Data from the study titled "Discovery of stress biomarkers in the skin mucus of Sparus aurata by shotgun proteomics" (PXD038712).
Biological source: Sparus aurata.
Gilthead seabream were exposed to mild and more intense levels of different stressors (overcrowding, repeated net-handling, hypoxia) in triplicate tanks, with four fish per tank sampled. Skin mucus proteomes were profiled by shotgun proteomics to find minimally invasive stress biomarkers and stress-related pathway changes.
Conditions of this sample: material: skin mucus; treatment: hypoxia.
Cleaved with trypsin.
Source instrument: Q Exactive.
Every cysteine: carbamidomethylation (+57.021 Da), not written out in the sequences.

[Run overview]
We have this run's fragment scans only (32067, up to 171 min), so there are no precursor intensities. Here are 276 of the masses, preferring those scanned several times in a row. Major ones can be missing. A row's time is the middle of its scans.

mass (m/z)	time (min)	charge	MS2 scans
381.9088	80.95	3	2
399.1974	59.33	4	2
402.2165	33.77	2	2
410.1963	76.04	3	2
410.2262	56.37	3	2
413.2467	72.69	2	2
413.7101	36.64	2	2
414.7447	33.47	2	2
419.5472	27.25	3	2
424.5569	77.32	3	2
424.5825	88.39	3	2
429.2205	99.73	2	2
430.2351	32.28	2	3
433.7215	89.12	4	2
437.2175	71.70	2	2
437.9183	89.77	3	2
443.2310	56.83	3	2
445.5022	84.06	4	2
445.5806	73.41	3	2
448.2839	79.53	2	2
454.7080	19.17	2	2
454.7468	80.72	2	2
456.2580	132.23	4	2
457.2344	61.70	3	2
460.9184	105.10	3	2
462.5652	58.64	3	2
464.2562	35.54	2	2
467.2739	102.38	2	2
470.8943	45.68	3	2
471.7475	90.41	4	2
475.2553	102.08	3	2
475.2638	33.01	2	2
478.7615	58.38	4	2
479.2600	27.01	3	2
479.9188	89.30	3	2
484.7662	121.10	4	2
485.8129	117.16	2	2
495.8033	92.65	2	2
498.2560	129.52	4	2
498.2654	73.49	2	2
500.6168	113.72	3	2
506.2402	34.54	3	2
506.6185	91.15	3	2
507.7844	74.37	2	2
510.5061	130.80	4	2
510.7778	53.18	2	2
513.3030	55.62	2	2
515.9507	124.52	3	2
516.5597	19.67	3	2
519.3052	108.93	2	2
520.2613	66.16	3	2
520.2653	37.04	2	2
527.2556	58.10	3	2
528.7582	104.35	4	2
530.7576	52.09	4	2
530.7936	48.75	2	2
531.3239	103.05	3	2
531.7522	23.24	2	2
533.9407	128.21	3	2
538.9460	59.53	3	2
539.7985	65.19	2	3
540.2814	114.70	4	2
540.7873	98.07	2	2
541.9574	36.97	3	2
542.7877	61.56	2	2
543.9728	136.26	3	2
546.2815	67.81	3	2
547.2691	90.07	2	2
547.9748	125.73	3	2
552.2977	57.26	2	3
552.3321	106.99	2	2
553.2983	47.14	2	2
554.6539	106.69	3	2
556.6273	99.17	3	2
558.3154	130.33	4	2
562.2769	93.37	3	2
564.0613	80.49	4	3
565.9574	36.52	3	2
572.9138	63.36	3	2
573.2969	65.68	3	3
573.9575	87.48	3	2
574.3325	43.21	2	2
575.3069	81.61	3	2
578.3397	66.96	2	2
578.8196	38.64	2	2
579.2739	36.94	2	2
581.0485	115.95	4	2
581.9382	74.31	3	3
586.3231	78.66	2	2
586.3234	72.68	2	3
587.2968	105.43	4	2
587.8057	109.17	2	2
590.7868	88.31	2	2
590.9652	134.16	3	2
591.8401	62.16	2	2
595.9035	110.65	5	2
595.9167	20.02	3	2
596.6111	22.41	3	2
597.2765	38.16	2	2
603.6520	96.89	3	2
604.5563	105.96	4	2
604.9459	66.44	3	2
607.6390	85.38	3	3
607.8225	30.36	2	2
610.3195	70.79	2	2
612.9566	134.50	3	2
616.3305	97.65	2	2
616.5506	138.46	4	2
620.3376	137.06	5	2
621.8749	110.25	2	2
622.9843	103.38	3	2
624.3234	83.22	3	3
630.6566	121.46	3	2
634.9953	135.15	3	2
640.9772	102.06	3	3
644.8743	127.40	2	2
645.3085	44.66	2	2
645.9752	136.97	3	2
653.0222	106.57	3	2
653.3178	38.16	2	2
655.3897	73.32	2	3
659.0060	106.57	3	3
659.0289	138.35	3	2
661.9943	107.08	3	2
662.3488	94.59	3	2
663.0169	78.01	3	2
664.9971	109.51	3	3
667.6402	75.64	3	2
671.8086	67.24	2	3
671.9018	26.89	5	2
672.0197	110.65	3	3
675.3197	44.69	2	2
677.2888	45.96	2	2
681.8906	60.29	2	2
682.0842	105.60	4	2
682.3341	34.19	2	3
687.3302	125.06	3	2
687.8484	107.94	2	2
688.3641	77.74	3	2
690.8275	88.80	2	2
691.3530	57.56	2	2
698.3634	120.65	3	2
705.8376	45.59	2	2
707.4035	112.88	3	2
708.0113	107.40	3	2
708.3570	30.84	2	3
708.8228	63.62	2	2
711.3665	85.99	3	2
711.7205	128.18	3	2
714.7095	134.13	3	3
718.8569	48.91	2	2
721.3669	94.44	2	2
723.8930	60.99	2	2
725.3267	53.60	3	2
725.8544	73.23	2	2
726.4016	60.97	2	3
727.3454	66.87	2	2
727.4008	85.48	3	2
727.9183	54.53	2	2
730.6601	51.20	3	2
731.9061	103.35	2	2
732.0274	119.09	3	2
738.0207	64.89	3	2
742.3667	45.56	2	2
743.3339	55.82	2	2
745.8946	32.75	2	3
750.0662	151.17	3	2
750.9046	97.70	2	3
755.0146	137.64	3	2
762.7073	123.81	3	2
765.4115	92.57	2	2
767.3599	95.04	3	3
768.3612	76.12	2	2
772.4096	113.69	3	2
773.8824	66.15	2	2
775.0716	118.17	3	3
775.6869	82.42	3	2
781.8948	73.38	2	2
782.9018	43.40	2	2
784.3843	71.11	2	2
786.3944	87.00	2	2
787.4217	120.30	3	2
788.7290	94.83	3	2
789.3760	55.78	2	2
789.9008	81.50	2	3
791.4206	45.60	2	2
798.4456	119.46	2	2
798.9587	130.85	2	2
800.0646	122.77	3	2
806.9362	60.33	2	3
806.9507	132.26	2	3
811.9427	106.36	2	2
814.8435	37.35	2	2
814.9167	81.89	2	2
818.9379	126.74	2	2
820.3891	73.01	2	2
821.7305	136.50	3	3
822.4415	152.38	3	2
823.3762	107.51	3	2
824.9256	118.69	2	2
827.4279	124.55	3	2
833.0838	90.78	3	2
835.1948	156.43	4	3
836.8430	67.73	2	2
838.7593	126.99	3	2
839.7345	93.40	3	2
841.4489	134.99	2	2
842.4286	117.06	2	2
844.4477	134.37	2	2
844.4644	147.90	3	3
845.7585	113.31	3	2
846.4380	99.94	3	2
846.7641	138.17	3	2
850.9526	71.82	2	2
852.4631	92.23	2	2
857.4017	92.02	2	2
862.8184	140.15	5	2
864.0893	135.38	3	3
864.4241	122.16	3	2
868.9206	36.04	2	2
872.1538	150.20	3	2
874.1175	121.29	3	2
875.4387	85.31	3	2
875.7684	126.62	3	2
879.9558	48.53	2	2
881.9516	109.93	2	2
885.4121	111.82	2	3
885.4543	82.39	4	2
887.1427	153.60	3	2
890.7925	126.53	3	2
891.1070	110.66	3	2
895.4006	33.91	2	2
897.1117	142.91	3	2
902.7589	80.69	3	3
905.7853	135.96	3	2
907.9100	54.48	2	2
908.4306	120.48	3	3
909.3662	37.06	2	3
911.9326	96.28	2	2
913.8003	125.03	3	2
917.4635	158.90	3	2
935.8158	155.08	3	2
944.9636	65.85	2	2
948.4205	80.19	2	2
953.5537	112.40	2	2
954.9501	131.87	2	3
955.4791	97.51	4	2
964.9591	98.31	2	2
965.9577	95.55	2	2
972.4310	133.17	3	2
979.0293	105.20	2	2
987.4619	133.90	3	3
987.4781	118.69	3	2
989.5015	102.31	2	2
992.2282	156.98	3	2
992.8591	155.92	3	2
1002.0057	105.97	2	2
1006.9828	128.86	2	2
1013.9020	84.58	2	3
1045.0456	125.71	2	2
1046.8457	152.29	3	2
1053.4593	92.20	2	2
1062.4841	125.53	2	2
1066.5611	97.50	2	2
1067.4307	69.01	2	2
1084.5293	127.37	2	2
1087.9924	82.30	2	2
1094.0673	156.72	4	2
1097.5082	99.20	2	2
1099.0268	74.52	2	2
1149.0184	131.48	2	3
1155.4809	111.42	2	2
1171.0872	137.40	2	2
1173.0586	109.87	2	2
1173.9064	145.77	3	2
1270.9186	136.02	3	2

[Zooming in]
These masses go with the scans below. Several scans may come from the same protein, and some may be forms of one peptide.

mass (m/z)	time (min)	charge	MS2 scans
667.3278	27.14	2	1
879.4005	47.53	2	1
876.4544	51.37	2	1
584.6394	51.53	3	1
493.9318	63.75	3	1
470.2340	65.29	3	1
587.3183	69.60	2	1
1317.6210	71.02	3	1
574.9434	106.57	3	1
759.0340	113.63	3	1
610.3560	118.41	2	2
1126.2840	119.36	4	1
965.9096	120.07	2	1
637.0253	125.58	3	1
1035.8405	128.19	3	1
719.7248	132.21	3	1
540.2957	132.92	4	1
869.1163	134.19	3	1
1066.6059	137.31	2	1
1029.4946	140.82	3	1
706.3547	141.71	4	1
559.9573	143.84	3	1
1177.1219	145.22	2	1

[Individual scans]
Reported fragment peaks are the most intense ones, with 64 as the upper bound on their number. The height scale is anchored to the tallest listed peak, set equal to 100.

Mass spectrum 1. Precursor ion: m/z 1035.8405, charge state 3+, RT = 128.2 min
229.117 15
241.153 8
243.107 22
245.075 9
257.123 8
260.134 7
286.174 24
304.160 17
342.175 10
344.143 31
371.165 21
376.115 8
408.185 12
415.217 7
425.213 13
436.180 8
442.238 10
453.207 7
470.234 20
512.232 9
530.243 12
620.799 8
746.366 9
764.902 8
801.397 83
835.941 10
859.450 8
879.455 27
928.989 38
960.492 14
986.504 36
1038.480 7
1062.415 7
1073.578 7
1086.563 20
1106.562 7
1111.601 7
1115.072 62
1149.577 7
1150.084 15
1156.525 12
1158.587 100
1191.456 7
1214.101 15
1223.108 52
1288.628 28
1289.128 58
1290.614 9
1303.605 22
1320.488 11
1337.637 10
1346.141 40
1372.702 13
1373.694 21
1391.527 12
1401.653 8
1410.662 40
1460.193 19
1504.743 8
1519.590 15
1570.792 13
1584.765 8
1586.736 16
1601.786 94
Assignment: SVVEDMESGTVDVSAARPGSQSISGLLEER (0.99)
From: NADPH:adrenodoxin oxidoreductase, mitochondrial (FDXR, A0A671XEK1)
What each peak is:
229.117	int(VE)
245.075	int(ED)
286.174	b3
304.160	y2
344.143	int(VED)
376.115	int(EDM)
415.217	b4
512.232	b5-H2O
530.243	b5
764.902	y14^2
835.941	y16^2
879.455	y17^2
928.989	y18^2
986.504	y19^2
1086.563	y21^2
1106.562	y22-NH3^2
1115.072	y22^2
1149.577	y23-H2O^2
1150.084	y23-NH3^2
1158.587	y23^2
1214.101	y24-H2O^2
1223.108	y24^2
1288.628	y25^2
1289.128	y25^2 iso1
1337.637	y26-NH3^2
1346.141	y26^2
1372.702	y13
1373.694	y13 iso1
1410.662	y27^2
1460.193	y28^2

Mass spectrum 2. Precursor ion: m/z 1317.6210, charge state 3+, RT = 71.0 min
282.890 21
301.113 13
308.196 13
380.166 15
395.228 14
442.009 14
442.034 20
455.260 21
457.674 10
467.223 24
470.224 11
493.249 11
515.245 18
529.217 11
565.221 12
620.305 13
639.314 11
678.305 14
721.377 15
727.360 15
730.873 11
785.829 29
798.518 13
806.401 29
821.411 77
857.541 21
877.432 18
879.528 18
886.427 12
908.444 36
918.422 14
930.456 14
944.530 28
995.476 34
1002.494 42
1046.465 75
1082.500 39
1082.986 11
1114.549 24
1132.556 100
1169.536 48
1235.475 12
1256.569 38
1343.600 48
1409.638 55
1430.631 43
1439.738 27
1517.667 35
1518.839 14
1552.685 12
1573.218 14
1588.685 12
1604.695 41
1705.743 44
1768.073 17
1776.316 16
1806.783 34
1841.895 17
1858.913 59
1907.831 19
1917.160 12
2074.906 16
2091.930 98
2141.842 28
Assignment: unassigned

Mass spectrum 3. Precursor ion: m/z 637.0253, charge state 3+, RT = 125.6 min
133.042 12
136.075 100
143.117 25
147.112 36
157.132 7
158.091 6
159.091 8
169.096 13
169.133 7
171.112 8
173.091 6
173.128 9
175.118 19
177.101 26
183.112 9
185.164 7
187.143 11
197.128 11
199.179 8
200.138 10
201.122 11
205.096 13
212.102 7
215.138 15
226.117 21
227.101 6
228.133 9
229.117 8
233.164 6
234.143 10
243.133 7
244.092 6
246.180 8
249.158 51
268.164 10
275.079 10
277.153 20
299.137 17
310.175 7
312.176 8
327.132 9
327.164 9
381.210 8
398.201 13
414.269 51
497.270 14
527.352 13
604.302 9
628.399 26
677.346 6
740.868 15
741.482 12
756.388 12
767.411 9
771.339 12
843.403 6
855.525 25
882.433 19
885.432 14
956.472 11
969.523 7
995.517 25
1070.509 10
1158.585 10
Assignment: GLPQTAVCNLNITLPAVK (0.99)
From: Ankyrin 3 (ANK3, A0A671XW42)
What each peak is:
133.042	immonium C(cam)
143.117	a2
147.112	y1
171.112	b2
246.180	y2
268.164	b3
327.164	int(PQT)
398.201	int(PQTA)
414.269	y4
497.270	b5
527.352	y5
628.399	y6
741.482	y7
855.525	y8
Probably co-isolated: GFNAEFDLFSK (2+), giving b2 205.096, y2 234.143, y3 381.210, y6 756.388, y7 885.432, y8 956.472, y9 1070.509

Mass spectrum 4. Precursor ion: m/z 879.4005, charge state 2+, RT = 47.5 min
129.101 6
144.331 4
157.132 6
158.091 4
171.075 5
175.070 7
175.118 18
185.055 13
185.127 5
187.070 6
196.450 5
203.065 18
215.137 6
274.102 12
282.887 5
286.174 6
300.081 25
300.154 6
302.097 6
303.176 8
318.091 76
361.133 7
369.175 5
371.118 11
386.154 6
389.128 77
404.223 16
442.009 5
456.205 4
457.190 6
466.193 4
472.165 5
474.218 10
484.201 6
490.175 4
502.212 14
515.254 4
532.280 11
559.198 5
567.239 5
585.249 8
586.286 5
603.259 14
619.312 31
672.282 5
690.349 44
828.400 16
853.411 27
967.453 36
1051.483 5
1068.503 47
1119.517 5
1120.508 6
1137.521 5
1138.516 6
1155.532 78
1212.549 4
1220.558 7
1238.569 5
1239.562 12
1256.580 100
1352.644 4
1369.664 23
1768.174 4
Assignment: DSDALTSTNYASQTQR (0.99)
From: Multiple inositol polyphosphate phosphatase 1 (LOC115596477, A0A671WVJ6)
What each peak is:
157.132	int(AL-CO)
158.091	y1-NH3
175.070	a2
175.118	y1
185.055	b2-H2O
185.127	int(AL)
187.070	int(DA)
203.065	b2
215.137	int(LT)
274.102	int(SDA)
286.174	int(ALT)
300.081	b3-H2O
300.154	int(DAL)
303.176	y2
318.091	b3
361.133	a4
371.118	b4-H2O
389.128	b4
404.223	y3
466.193	int(STNY)
474.218	a5
484.201	b5-H2O
502.212	b5
515.254	y4-NH3
532.280	y4
585.249	b6-H2O
603.259	b6
619.312	y5
672.282	b7-H2O
690.349	y6
853.411	y7
967.453	y8
1051.483	y9-NH3
1068.503	y9
1137.521	y10-H2O
1138.516	y10-NH3
1155.532	y10
1238.569	y11-H2O
1239.562	y11-NH3
1256.580	y11
1352.644	y12-NH3
1369.664	y12

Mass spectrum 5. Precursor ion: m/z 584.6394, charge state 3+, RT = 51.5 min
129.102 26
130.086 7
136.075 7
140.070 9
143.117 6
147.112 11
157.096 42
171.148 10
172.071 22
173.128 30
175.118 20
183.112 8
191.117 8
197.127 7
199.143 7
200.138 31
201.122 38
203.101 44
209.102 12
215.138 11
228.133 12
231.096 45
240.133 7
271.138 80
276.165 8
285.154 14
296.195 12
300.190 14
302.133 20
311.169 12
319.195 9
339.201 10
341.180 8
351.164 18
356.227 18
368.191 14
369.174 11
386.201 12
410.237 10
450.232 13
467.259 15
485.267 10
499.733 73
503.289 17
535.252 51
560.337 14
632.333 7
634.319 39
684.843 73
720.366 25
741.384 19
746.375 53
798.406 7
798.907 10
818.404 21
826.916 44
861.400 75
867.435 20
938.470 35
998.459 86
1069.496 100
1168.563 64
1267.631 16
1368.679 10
Assignment: VGNLTVVAHDNENLTR (0.99)
From: Aspartate aminotransferase (GOT1, A0A671WT87)
What each peak is:
129.102	a2
157.096	b2
171.148	int(VV-CO)
172.071	int(GN)
173.128	int(TV-CO)
175.118	y1
183.112	int(TV-H2O)
197.127	int(LT-H2O)
199.143	int(VV)
200.138	int(NL-CO)
201.122	int(TV)
209.102	int(AH)
215.138	int(LT)
228.133	int(NL)
271.138	b3
276.165	y2
285.154	int(GNL)
300.190	int(TVV)
386.201	int(GNLT)
467.259	b5-H2O
485.267	b5
499.733	y8^2
503.289	y4
535.252	y9^2
632.333	y5
634.319	y11^2
684.843	y12^2
741.384	y13^2
746.375	y6
798.406	y14^2
798.907	y14^2 iso1
818.404	y15-NH3^2
826.916	y15^2
861.400	y7
998.459	y8
1069.496	y9
1168.563	y10
1267.631	y11
1368.679	y12

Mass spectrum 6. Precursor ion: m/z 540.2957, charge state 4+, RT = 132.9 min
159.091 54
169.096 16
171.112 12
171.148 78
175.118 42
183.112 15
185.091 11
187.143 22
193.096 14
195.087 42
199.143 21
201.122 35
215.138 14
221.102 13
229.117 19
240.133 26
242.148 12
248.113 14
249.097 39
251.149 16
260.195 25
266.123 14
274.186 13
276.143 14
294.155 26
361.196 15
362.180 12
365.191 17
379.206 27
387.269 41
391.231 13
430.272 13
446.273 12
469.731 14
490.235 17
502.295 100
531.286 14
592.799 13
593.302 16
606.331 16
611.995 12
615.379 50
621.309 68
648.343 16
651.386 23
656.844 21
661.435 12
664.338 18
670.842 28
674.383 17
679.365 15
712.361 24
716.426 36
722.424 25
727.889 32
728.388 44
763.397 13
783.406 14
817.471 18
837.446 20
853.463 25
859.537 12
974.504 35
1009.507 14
Assignment: HGVYNPNRVFGVTTLDIVR at M+1 (0.99)
From: Malate dehydrogenase (MDH2, A0A671X6Z0)
What each peak is:
175.118	y1
195.087	b2
274.186	y2
276.143	b3-H2O
294.155	b3
387.269	y3
469.731	b8^2
502.295	y4
592.799	b10^2
593.302	b10^2 iso1
615.379	y5
621.309	b11^2
670.842	b12^2
712.361	b13-H2O^2
716.426	y6
817.471	y7

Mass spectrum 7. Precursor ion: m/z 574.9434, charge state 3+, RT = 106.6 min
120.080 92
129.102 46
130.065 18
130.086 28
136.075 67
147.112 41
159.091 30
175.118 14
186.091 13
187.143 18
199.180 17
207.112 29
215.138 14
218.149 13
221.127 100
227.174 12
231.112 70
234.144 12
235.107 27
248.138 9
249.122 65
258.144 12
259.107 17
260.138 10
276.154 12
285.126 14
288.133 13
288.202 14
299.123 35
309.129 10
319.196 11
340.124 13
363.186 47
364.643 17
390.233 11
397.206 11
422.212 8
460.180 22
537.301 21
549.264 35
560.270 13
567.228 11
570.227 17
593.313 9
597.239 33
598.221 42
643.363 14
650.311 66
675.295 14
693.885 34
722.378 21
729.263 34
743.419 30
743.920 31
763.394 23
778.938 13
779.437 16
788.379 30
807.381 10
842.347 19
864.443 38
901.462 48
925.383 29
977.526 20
Assignment: QFSDHMLTITWSEK (0.99)
From: Branched-chain-amino-acid aminotransferase (BCAT2, A0A671XCP9)
What each peak is:
120.080	immonium F
129.102	y1-H2O
130.086	y1-NH3
147.112	y1
159.091	immonium W
187.143	int(LT-CO)
207.112	int(FS-CO)
215.138	int(LT)
235.107	int(FS)
248.138	a2
258.144	y2-H2O
259.107	b2-NH3
260.138	int(TW-CO)
276.154	y2
288.133	int(TW)
299.123	b5-H2O^2
340.124	int(SDH)
363.186	y3
364.643	b6-H2O^2
460.180	b4-H2O
549.264	y4
597.239	b5-H2O
598.221	b5-NH3
650.311	y5
729.263	b6-NH3
763.394	y6
842.347	b7-NH3
864.443	y7
977.526	y8

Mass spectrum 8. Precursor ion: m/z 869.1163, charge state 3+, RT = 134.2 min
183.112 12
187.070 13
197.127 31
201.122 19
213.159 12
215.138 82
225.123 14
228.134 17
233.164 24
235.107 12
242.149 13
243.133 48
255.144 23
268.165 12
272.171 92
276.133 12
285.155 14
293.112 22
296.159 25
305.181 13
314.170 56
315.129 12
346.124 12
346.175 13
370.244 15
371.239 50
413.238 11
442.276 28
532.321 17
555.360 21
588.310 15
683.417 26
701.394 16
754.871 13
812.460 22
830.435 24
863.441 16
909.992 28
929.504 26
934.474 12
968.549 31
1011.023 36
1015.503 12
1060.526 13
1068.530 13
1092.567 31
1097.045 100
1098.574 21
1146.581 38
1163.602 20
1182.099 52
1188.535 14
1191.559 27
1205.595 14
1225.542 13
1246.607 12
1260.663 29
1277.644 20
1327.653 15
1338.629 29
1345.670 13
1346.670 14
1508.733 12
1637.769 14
Assignment: EIAVGDSDGRVFVYEVGEQIAVPR (0.99)
From: Dynein cytoplasmic 1 intermediate chain 2 (DYNC1I2, A0A671YPM8)
What each peak is:
187.070	int(GE)
197.127	int(VP)
215.138	a2
225.123	b2-H2O
228.134	int(AVG)
242.149	int(QI)
243.133	b2
255.144	y2-NH3
268.165	int(AVP)
272.171	y2
293.112	int(YE)
296.159	b3-H2O
314.170	b3
315.129	int(GEQ)
371.239	y3
413.238	b4
442.276	y4
555.360	y5
683.417	y6
754.871	b14^2
812.460	y7
863.441	precursor-NH3^3
909.992	y16^2
968.549	y9
1011.023	y18^2
1068.530	y19^2
1097.045	y20^2
1146.581	y21^2
1182.099	y22^2
1246.607	b12
1260.663	y11
1327.653	b13-H2O
1345.670	b13
1346.670	b13 iso1
1508.733	b14
1637.769	b15

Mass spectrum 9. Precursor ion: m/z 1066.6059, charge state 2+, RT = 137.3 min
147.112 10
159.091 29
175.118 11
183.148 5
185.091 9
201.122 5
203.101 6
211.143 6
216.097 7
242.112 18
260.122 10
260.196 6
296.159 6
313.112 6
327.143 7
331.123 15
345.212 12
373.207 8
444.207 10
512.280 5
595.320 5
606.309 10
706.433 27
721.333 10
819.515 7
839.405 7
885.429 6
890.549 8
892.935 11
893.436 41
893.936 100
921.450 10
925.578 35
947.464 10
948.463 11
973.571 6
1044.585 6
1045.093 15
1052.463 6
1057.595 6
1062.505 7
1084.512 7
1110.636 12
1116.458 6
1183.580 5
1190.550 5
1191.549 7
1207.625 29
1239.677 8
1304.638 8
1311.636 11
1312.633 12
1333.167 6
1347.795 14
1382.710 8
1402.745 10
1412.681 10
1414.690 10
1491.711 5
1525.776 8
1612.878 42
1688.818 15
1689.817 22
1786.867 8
Assignment: GERELVTPPLDGIILPGVTR (0.60)
From: Branched-chain-amino-acid aminotransferase (BCAT2, A0A671XCP9), if the peptide is right
What each peak is:
175.118	y1
512.280	y5-NH3
925.578	y9
973.571	y18^2
1057.595	precursor-H2O^2
1207.625	b11
1347.795	y13
Probably co-isolated: TTGIVM[Oxidation]DSGDGVTHTVPIYEGYALPHAILR (3+), giving b2 203.101, b3 260.122, b4 373.207, y6 706.433, y7 819.515, y8 890.549, y10 1110.636, y11 1239.677, y12 1402.745, y14 1612.878

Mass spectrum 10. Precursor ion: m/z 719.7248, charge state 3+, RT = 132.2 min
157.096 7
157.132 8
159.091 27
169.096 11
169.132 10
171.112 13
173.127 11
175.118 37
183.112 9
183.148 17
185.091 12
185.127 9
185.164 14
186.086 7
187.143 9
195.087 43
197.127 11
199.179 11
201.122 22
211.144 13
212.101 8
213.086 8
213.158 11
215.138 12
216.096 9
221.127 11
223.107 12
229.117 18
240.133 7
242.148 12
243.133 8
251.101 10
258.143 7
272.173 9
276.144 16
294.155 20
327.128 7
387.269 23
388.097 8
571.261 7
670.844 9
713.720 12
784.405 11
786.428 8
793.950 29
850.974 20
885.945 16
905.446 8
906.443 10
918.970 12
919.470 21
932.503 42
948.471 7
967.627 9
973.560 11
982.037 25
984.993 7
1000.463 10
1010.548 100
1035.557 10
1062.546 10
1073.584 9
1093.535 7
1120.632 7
Assignment: HGVYNPNRVFGVTTLDIVR (0.99)
From: Malate dehydrogenase (MDH2, A0A671X6Z0)
What each peak is:
157.096	int(GV)
173.127	int(VT-CO)
175.118	y1
183.112	int(VT-H2O)
185.164	int(IV-CO)
187.143	int(TL-CO)
195.087	b2
197.127	int(TL-H2O)
201.122	int(VT)
212.101	int(NP)
213.158	int(IV)
215.138	int(TL)
229.117	int(LD)
240.133	int(GVT-H2O)
258.143	int(GVT)
276.144	b3-H2O
294.155	b3
387.269	y3
571.261	b5
670.844	b12^2
713.720	precursor-H2O^3
793.950	y14^2
850.974	y15^2
885.945	b16^2
932.503	y16^2
973.560	y9
982.037	y17^2
1010.548	y18^2
1120.632	y10

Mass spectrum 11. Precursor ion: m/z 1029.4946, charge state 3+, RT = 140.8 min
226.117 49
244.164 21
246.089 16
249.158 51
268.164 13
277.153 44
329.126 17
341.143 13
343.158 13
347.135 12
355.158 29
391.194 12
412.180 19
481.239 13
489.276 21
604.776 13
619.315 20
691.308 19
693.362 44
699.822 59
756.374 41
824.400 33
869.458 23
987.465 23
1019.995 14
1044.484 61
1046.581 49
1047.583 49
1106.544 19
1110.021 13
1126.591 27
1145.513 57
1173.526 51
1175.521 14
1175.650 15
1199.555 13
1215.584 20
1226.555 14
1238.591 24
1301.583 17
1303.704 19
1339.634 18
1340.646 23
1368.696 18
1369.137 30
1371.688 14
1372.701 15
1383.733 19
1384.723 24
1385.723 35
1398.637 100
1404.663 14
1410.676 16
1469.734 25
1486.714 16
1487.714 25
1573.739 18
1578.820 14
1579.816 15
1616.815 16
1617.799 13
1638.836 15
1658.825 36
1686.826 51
Assignment: YLAPQDLRELGDDSLPQEGYMGFSVGAR at M+2 (0.90)
From: Ankyrin 3 (ANK3, A0A671XW42)
What each peak is:
226.117	int(PQ)
249.158	a2
277.153	b2
341.143	int(PQD)
355.158	int(PQE)
391.194	int(GFSV)
412.180	int(APQD)
489.276	y5
619.315	y6-NH3
691.308	y13-NH3^2
693.362	y7
699.822	y13^2
824.400	y8
987.465	y9
1044.484	y10
1173.526	y11
1301.583	y12
1369.137	y25^2
1371.688	b12
1372.701	b12 iso1
1398.637	y13
1404.663	y26^2
1486.714	b13
1487.714	b13 iso1
1573.739	b14
1658.825	a15
1686.826	b15

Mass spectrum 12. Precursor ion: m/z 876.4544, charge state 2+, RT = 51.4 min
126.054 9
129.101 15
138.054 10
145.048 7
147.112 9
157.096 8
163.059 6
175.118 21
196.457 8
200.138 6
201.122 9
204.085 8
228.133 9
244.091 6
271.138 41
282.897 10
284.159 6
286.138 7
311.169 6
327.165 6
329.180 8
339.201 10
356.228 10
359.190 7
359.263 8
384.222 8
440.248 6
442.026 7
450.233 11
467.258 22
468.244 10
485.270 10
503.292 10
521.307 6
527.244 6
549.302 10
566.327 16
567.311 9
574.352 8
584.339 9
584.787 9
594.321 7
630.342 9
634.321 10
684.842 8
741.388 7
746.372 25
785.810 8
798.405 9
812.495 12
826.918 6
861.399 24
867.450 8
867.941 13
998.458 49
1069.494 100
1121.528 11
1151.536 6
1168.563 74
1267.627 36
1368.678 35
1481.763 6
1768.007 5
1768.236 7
Same neutral mass as scan 5, at another charge and at about the same time. The peaks in common include that scan's y10, y11, y11^2, y12, y12^2, y13^2, y14^2 and y15^2.
Assignment: VGNLTVVAHDNENLTR (0.99)
From: Aspartate aminotransferase (GOT1, A0A671WT87)
What each peak is:
129.101	a2
157.096	b2
175.118	y1
200.138	int(NL-CO)
201.122	int(TV)
228.133	int(NL)
244.091	int(NE)
271.138	b3
311.169	int(NLT-H2O)
329.180	int(NLT)
356.228	a4
384.222	b4
467.258	b5-H2O
468.244	b5-NH3
485.270	b5
503.292	y4
566.327	b6-H2O
567.311	b6-NH3
584.339	b6
584.787	y10^2
634.321	y11^2
684.842	y12^2
741.388	y13^2
746.372	y6
798.405	y14^2
826.918	y15^2
861.399	y7
867.450	precursor-H2O^2
867.941	precursor-NH3^2
998.458	y8
1069.494	y9
1151.536	y10-NH3
1168.563	y10
1267.627	y11
1368.678	y12
1481.763	y13

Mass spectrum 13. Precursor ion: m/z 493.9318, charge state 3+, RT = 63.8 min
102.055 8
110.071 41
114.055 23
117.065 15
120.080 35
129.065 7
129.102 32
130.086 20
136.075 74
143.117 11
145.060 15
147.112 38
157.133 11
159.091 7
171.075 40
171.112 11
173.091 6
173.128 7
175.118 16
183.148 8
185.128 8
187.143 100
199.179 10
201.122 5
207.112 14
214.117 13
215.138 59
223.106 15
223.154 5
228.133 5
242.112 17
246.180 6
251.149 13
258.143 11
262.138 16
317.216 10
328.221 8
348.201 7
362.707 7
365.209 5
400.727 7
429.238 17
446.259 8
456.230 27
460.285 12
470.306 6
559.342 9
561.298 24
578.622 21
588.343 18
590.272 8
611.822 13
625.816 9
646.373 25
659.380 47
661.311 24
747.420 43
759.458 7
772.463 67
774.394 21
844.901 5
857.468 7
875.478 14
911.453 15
Assignment: SGLTPLHLAAQEDK (0.99)
From: Ankyrin 3 (ANK3, A0A671XW42)
What each peak is:
102.055	immonium E
110.071	immonium H
117.065	a2
129.102	y1-H2O
130.086	y1-NH3
145.060	b2
147.112	y1
258.143	b3
262.138	y2
348.201	int(PLH)
456.230	y8^2
561.298	y10^2
590.272	y5
611.822	y11^2
661.311	y6
774.394	y7
911.453	y8

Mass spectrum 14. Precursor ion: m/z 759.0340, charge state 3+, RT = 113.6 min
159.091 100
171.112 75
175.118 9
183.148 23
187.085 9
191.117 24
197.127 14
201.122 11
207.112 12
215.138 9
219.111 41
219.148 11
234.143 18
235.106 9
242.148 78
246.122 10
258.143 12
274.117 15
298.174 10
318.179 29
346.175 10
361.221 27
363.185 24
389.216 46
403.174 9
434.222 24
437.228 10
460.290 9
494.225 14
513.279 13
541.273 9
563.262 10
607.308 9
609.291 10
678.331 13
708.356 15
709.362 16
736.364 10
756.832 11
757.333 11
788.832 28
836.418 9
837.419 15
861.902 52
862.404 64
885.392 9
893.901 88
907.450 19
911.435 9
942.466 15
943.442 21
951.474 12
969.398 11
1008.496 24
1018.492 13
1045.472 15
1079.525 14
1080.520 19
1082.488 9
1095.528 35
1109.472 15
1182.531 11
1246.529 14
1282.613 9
Assignment: AVAFVPISGWHGDNM[Oxidation]LEASEK at M+1 (0.90)
From: Elongation factor 1-alpha (LOC115578801, A0A671YTW0)
What each peak is:
159.091	immonium W
171.112	b2
191.117	int(AF-CO)
197.127	int(VP)
201.122	int(IS)
219.111	int(AF)
242.148	b3
258.143	y2-H2O
298.174	int(PIS)
318.179	int(VAF)
361.221	a4
363.185	y3
389.216	b4
434.222	y4
541.273	int(PISGW)
563.262	y5
678.331	int(PISGWH)
756.832	y14-CH4SO^2
757.333	y14-CH4SO^2 iso1
788.832	y14^2
861.902	y16-CH4SO^2
862.404	y16-CH4SO^2 iso1
885.392	y16-NH3^2
893.901	y16^2
911.435	y17-CH4SO^2
943.442	y17^2
1045.472	y10-CH4SO
1109.472	y10
1182.531	y11-CH4SO
1246.529	y11

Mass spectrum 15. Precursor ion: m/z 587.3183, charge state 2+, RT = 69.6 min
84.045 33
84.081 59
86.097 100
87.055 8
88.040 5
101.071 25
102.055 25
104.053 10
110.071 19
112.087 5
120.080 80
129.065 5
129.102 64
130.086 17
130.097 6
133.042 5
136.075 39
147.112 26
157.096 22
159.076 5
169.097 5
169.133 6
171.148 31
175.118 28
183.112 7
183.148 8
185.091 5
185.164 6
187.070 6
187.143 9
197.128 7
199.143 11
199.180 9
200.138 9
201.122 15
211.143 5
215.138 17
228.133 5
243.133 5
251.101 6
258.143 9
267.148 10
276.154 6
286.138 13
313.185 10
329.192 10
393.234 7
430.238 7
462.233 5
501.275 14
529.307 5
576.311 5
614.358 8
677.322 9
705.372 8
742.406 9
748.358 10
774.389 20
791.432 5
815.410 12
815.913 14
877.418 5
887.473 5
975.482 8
Assignment: VVNLASQWEK (0.99)
From: Coiled-coil domain-containing protein 22 (CCDC22, A0A671VSZ0)
What each peak is:
84.045	immonium E-H2O
84.081	immonium K-NH3
86.097	immonium L/I
87.055	immonium N
101.071	immonium Q
102.055	immonium E
129.102	y1-H2O
130.086	y1-NH3
147.112	y1
171.148	a2
199.143	b2
258.143	y2-H2O
276.154	y2
313.185	b3
462.233	y3
677.322	y5
748.358	y6
975.482	y8

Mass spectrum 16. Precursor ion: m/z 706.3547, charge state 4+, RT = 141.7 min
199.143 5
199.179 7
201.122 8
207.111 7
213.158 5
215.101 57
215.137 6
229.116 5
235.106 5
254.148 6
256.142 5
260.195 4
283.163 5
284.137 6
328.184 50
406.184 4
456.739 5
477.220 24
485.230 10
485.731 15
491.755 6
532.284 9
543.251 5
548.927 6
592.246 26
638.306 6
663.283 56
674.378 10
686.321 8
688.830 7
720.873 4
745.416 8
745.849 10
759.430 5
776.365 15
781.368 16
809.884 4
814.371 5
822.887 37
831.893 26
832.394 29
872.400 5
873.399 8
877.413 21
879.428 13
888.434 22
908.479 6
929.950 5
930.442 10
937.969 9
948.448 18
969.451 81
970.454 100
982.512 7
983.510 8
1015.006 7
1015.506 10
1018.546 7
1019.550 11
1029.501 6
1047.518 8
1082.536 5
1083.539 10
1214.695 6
Assignment: KPGMTRDDLFNTNATIVATLADACAR (0.99)
From: Malate dehydrogenase (MDH2, A0A671X6Z0)
What each peak is:
406.184	y3
477.220	y4
592.246	y5
638.306	b11^2
663.283	y6
688.830	b12^2
745.849	b13^2
776.365	y7
781.368	b14^2
822.887	b15-H2O^2
831.893	b15^2
832.394	b15^2 iso1
877.413	y8
879.428	b16-H2O^2
888.434	b16^2
930.442	y9-H2O
937.969	b17^2
948.448	y9
1015.006	b19-H2O^2
1015.506	b19-NH3^2
1029.501	y10-H2O
1047.518	y10

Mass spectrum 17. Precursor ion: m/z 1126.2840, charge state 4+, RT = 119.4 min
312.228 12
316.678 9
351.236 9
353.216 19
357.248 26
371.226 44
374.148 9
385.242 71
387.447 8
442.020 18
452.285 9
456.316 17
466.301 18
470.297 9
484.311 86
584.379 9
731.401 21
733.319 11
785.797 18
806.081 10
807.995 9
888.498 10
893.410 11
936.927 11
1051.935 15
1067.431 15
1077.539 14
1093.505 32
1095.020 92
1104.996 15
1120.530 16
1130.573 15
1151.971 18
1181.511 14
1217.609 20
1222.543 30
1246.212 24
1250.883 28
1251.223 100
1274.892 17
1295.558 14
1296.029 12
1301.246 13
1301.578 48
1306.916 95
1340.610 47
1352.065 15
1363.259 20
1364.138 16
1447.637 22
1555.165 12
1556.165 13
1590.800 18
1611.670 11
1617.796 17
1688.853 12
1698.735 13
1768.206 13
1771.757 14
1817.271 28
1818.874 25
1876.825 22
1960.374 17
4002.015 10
Assignment: not identified

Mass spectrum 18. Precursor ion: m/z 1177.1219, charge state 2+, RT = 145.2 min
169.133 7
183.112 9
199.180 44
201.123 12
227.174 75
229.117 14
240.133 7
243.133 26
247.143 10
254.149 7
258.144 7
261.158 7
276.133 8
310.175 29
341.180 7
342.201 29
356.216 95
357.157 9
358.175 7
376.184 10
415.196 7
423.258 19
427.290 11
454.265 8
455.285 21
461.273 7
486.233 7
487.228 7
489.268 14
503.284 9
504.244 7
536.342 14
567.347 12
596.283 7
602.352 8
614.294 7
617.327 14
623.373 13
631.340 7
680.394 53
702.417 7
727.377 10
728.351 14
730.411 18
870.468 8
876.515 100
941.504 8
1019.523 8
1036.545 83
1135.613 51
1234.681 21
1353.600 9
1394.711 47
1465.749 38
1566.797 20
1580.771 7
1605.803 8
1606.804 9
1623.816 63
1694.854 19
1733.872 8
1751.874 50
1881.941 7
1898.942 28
Assignment: ILEVFGAGTACVVCPVGSLLYK (0.99)
From: Branched-chain-amino-acid aminotransferase (BCAT2, A0A671XCP9)
What each peak is:
183.112	int(SL-H2O)
199.180	a2
201.123	int(SL)
227.174	b2
229.117	int(EV)
240.133	int(GSL-H2O)
243.133	int(LE)
247.143	int(VF)
254.149	int(PVG)
258.144	int(GSL)
276.133	int(FGA)
310.175	y2
341.180	int(PVGS)
342.201	int(LEV)
356.216	b3
357.157	int(VCP)
358.175	int(EVF-H2O)
376.184	int(EVF)
423.258	y3
427.290	a4
454.265	int(PVGSL)
455.285	b4
489.268	int(LEVF)
536.342	y4
567.347	int(PVGSLL)
602.352	b5
623.373	y5
680.394	y6
702.417	a7
730.411	b7
870.468	b9-H2O
876.515	y8
941.504	b10-H2O
1019.523	y9-NH3
1036.545	y9
1135.613	y10
1234.681	y11
1394.711	y12
1465.749	y13
1566.797	y14
1605.803	y15-H2O
1606.804	y15-H2O iso1
1623.816	y15
1694.854	y16
1733.872	y17-H2O
1751.874	y17
1898.942	y18

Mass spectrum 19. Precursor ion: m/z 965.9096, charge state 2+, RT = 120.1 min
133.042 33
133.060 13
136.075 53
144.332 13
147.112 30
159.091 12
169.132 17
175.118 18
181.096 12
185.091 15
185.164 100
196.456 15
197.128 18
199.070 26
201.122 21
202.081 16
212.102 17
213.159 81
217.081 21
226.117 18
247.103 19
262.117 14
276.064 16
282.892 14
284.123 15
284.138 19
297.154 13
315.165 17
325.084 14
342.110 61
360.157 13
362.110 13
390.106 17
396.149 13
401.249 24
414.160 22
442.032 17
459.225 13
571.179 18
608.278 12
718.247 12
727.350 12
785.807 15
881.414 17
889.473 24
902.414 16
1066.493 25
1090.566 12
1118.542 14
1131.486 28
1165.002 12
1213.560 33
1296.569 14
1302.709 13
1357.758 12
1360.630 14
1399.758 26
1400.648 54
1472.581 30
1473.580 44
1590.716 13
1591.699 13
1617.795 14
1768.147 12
Assignment: no confident match

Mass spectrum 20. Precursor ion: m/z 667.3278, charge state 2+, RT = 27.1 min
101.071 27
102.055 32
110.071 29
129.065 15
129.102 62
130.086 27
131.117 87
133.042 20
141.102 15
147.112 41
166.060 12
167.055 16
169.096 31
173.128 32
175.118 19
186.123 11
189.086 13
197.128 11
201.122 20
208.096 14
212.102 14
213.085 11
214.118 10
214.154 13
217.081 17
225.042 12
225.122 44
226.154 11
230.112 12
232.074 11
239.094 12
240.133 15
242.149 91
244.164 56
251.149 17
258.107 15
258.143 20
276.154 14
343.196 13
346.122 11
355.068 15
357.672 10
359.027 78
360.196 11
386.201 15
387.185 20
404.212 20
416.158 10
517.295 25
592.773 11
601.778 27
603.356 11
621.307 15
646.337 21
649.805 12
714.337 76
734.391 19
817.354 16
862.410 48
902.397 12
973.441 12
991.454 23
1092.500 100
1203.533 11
Assignment: LQTESEELQEK (0.99)
From: TATA element modulatory factor 1 (TMF1, A0A671V7W7)
What each peak is:
101.071	immonium Q
102.055	immonium E
129.102	y1-H2O
130.086	y1-NH3
147.112	y1
214.154	a2
225.122	b2-NH3
242.149	b2
258.143	y2-H2O
276.154	y2
343.196	b3
346.122	int(ESE)
386.201	y3-H2O
387.185	y3-NH3
404.212	y3
517.295	y4
601.778	y10-H2O^2
646.337	y5
817.354	b7
862.410	y7
973.441	y8-H2O
991.454	y8
1092.500	y9
1203.533	y10-NH3

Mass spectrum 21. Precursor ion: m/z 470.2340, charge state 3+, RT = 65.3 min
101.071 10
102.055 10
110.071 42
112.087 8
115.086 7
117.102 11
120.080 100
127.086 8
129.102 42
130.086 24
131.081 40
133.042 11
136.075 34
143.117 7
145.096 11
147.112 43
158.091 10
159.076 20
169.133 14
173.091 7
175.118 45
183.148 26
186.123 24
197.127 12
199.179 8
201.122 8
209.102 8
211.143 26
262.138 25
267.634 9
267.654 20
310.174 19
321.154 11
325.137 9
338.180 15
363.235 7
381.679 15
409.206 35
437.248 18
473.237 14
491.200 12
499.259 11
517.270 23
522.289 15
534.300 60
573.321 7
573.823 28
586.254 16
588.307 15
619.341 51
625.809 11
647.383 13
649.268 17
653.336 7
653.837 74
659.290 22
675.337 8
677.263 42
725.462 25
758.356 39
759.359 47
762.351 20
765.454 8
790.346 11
Assignment: SADRSCLPLFDK (0.99)
From: Branched-chain-amino-acid aminotransferase (BCAT2, A0A671XCP9)
What each peak is:
112.087	immonium R-NH3
120.080	immonium F
129.102	y1-H2O
130.086	y1-NH3
131.081	a2
133.042	immonium C(cam)
147.112	y1
159.076	b2
262.138	y2
310.174	y5^2
409.206	y3
473.237	int(PLFD)
522.289	y4
619.341	y5
625.809	y10^2
649.268	a6
677.263	b6
762.351	a7
790.346	b7

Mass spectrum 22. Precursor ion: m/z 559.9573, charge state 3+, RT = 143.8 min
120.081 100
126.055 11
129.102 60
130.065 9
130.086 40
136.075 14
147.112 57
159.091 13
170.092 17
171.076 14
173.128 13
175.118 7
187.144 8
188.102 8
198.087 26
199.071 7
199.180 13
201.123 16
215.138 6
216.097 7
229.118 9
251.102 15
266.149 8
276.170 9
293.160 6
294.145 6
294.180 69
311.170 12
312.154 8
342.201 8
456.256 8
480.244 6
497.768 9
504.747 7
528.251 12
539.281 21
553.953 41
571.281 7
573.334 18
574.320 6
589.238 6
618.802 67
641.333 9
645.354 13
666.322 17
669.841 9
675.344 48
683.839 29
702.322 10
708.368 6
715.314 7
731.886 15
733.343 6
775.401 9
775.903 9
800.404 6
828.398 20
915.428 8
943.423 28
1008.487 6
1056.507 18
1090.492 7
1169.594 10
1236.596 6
Assignment: QSLLDLARDWGEFK (0.99)
From: Branched-chain-amino-acid aminotransferase (BCAT2, A0A671XCP9)
What each peak is:
120.081	immonium F
129.102	y1-H2O
130.086	y1-NH3
147.112	y1
159.091	immonium W
173.128	int(SL-CO)
188.102	a2
198.087	b2-H2O
199.071	b2-NH3
201.123	int(SL)
216.097	b2
229.118	int(LD)
276.170	y2-H2O
294.180	y2
311.170	b3-H2O
312.154	b3-NH3
342.201	int(LLD)
456.256	int(DLAR)
480.244	y4
497.768	b9-H2O^2
504.747	y8^2
539.281	b5-H2O
553.953	precursor-H2O^3
618.802	y10^2
666.322	y5
675.344	y11^2
683.839	b12-H2O^2
731.886	y12^2
775.401	y13^2
775.903	y13^2 iso1
1008.487	y8
1236.596	y10

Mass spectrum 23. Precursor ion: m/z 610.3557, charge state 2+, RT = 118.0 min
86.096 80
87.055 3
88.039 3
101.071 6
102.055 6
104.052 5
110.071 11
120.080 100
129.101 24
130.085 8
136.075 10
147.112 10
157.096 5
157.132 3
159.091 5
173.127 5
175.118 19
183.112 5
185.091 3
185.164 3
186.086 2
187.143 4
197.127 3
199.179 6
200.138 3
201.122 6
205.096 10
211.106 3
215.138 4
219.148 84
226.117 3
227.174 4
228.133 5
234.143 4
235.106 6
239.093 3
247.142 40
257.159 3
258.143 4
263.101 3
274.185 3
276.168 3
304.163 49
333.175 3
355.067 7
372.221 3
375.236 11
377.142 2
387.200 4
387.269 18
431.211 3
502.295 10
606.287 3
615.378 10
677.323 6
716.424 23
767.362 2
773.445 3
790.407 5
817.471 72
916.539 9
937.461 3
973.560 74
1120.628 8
Compared with scan 10, this peptide measures about 937.46 Da lighter. Shared peaks include that scan's y1, y3, y9 and y10.
Assignment: VFGVTTLDIVR (0.99)
From: Malate dehydrogenase (MDH2, A0A671X6Z0)
What each peak is:
86.096	immonium L/I
88.039	immonium D
120.080	immonium F
129.101	int(GV-CO)
157.096	int(GV)
173.127	int(VT-CO)
175.118	y1
183.112	int(VT-H2O)
187.143	int(TL-CO)
197.127	int(TL-H2O)
201.122	int(VT)
205.096	int(FG)
215.138	int(TL)
219.148	a2
247.142	b2
257.159	y2-NH3
258.143	int(GVT)
274.185	y2
276.168	a3
304.163	b3
387.269	y3
431.211	int(TTLD)
502.295	y4
615.378	y5
716.424	y6
817.471	y7
916.539	y8
973.560	y9
1120.628	y10

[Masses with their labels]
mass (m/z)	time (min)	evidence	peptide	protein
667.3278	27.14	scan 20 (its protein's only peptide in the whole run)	LQTESEELQEK	TMF1 (rests on one peptide)
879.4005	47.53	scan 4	DSDALTSTNYASQTQR	Multiple inositol polyphosphate phosphatase 1 (A0A671WVJ6)
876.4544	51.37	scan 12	VGNLTVVAHDNENLTR	GOT1
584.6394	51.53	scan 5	VGNLTVVAHDNENLTR	GOT1
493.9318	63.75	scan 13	SGLTPLHLAAQEDK	ANK3
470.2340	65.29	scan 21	SADRSCLPLFDK	BCAT2
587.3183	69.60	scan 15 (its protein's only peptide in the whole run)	VVNLASQWEK	CCDC22 (rests on one peptide)
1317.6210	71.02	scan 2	no label	-
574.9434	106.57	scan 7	QFSDHMLTITWSEK	BCAT2
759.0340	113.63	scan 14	AVAFVPISGWHGDNM[Oxidation]LEASEK at M+1	Elongation factor 1-alpha (A0A671YTW0)
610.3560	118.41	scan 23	VFGVTTLDIVR	MDH2
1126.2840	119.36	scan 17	no label	-
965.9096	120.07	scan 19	no label	-
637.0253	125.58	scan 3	GLPQTAVCNLNITLPAVK	ANK3
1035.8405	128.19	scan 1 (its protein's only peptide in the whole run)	SVVEDMESGTVDVSAARPGSQSISGLLEER	FDXR (rests on one peptide)
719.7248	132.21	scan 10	HGVYNPNRVFGVTTLDIVR	MDH2
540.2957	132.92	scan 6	HGVYNPNRVFGVTTLDIVR at M+1	MDH2
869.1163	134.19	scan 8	EIAVGDSDGRVFVYEVGEQIAVPR	DYNC1I2
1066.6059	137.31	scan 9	GERELVTPPLDGIILPGVTR (uncertain)	BCAT2, if the peptide is right
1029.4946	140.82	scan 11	YLAPQDLRELGDDSLPQEGYMGFSVGAR at M+2	ANK3
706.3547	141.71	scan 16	KPGMTRDDLFNTNATIVATLADACAR	MDH2
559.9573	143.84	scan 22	QSLLDLARDWGEFK	BCAT2
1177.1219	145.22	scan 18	ILEVFGAGTACVVCPVGSLLYK	BCAT2

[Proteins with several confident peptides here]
- Scans 3, 11 and 13: 3 peptides of Ankyrin 3 (ANK3, A0A671XW42). These scans cover residues 606-619, 777-804 and 1298-1315 of its 1521 residues.
- Scans 6, 10, 16 and 23: 3 peptides of Malate dehydrogenase (MDH2, A0A671X6Z0). These scans cover residues 104-129 and 157-175 of its 197 residues.
- Scans 7, 18, 21 and 22: 4 peptides of Branched-chain-amino-acid aminotransferase (BCAT2, A0A671XCP9). These scans cover residues 56-69, 127-138, 296-309 and 329-350 of its 390 residues. Scan 9 may belong here too.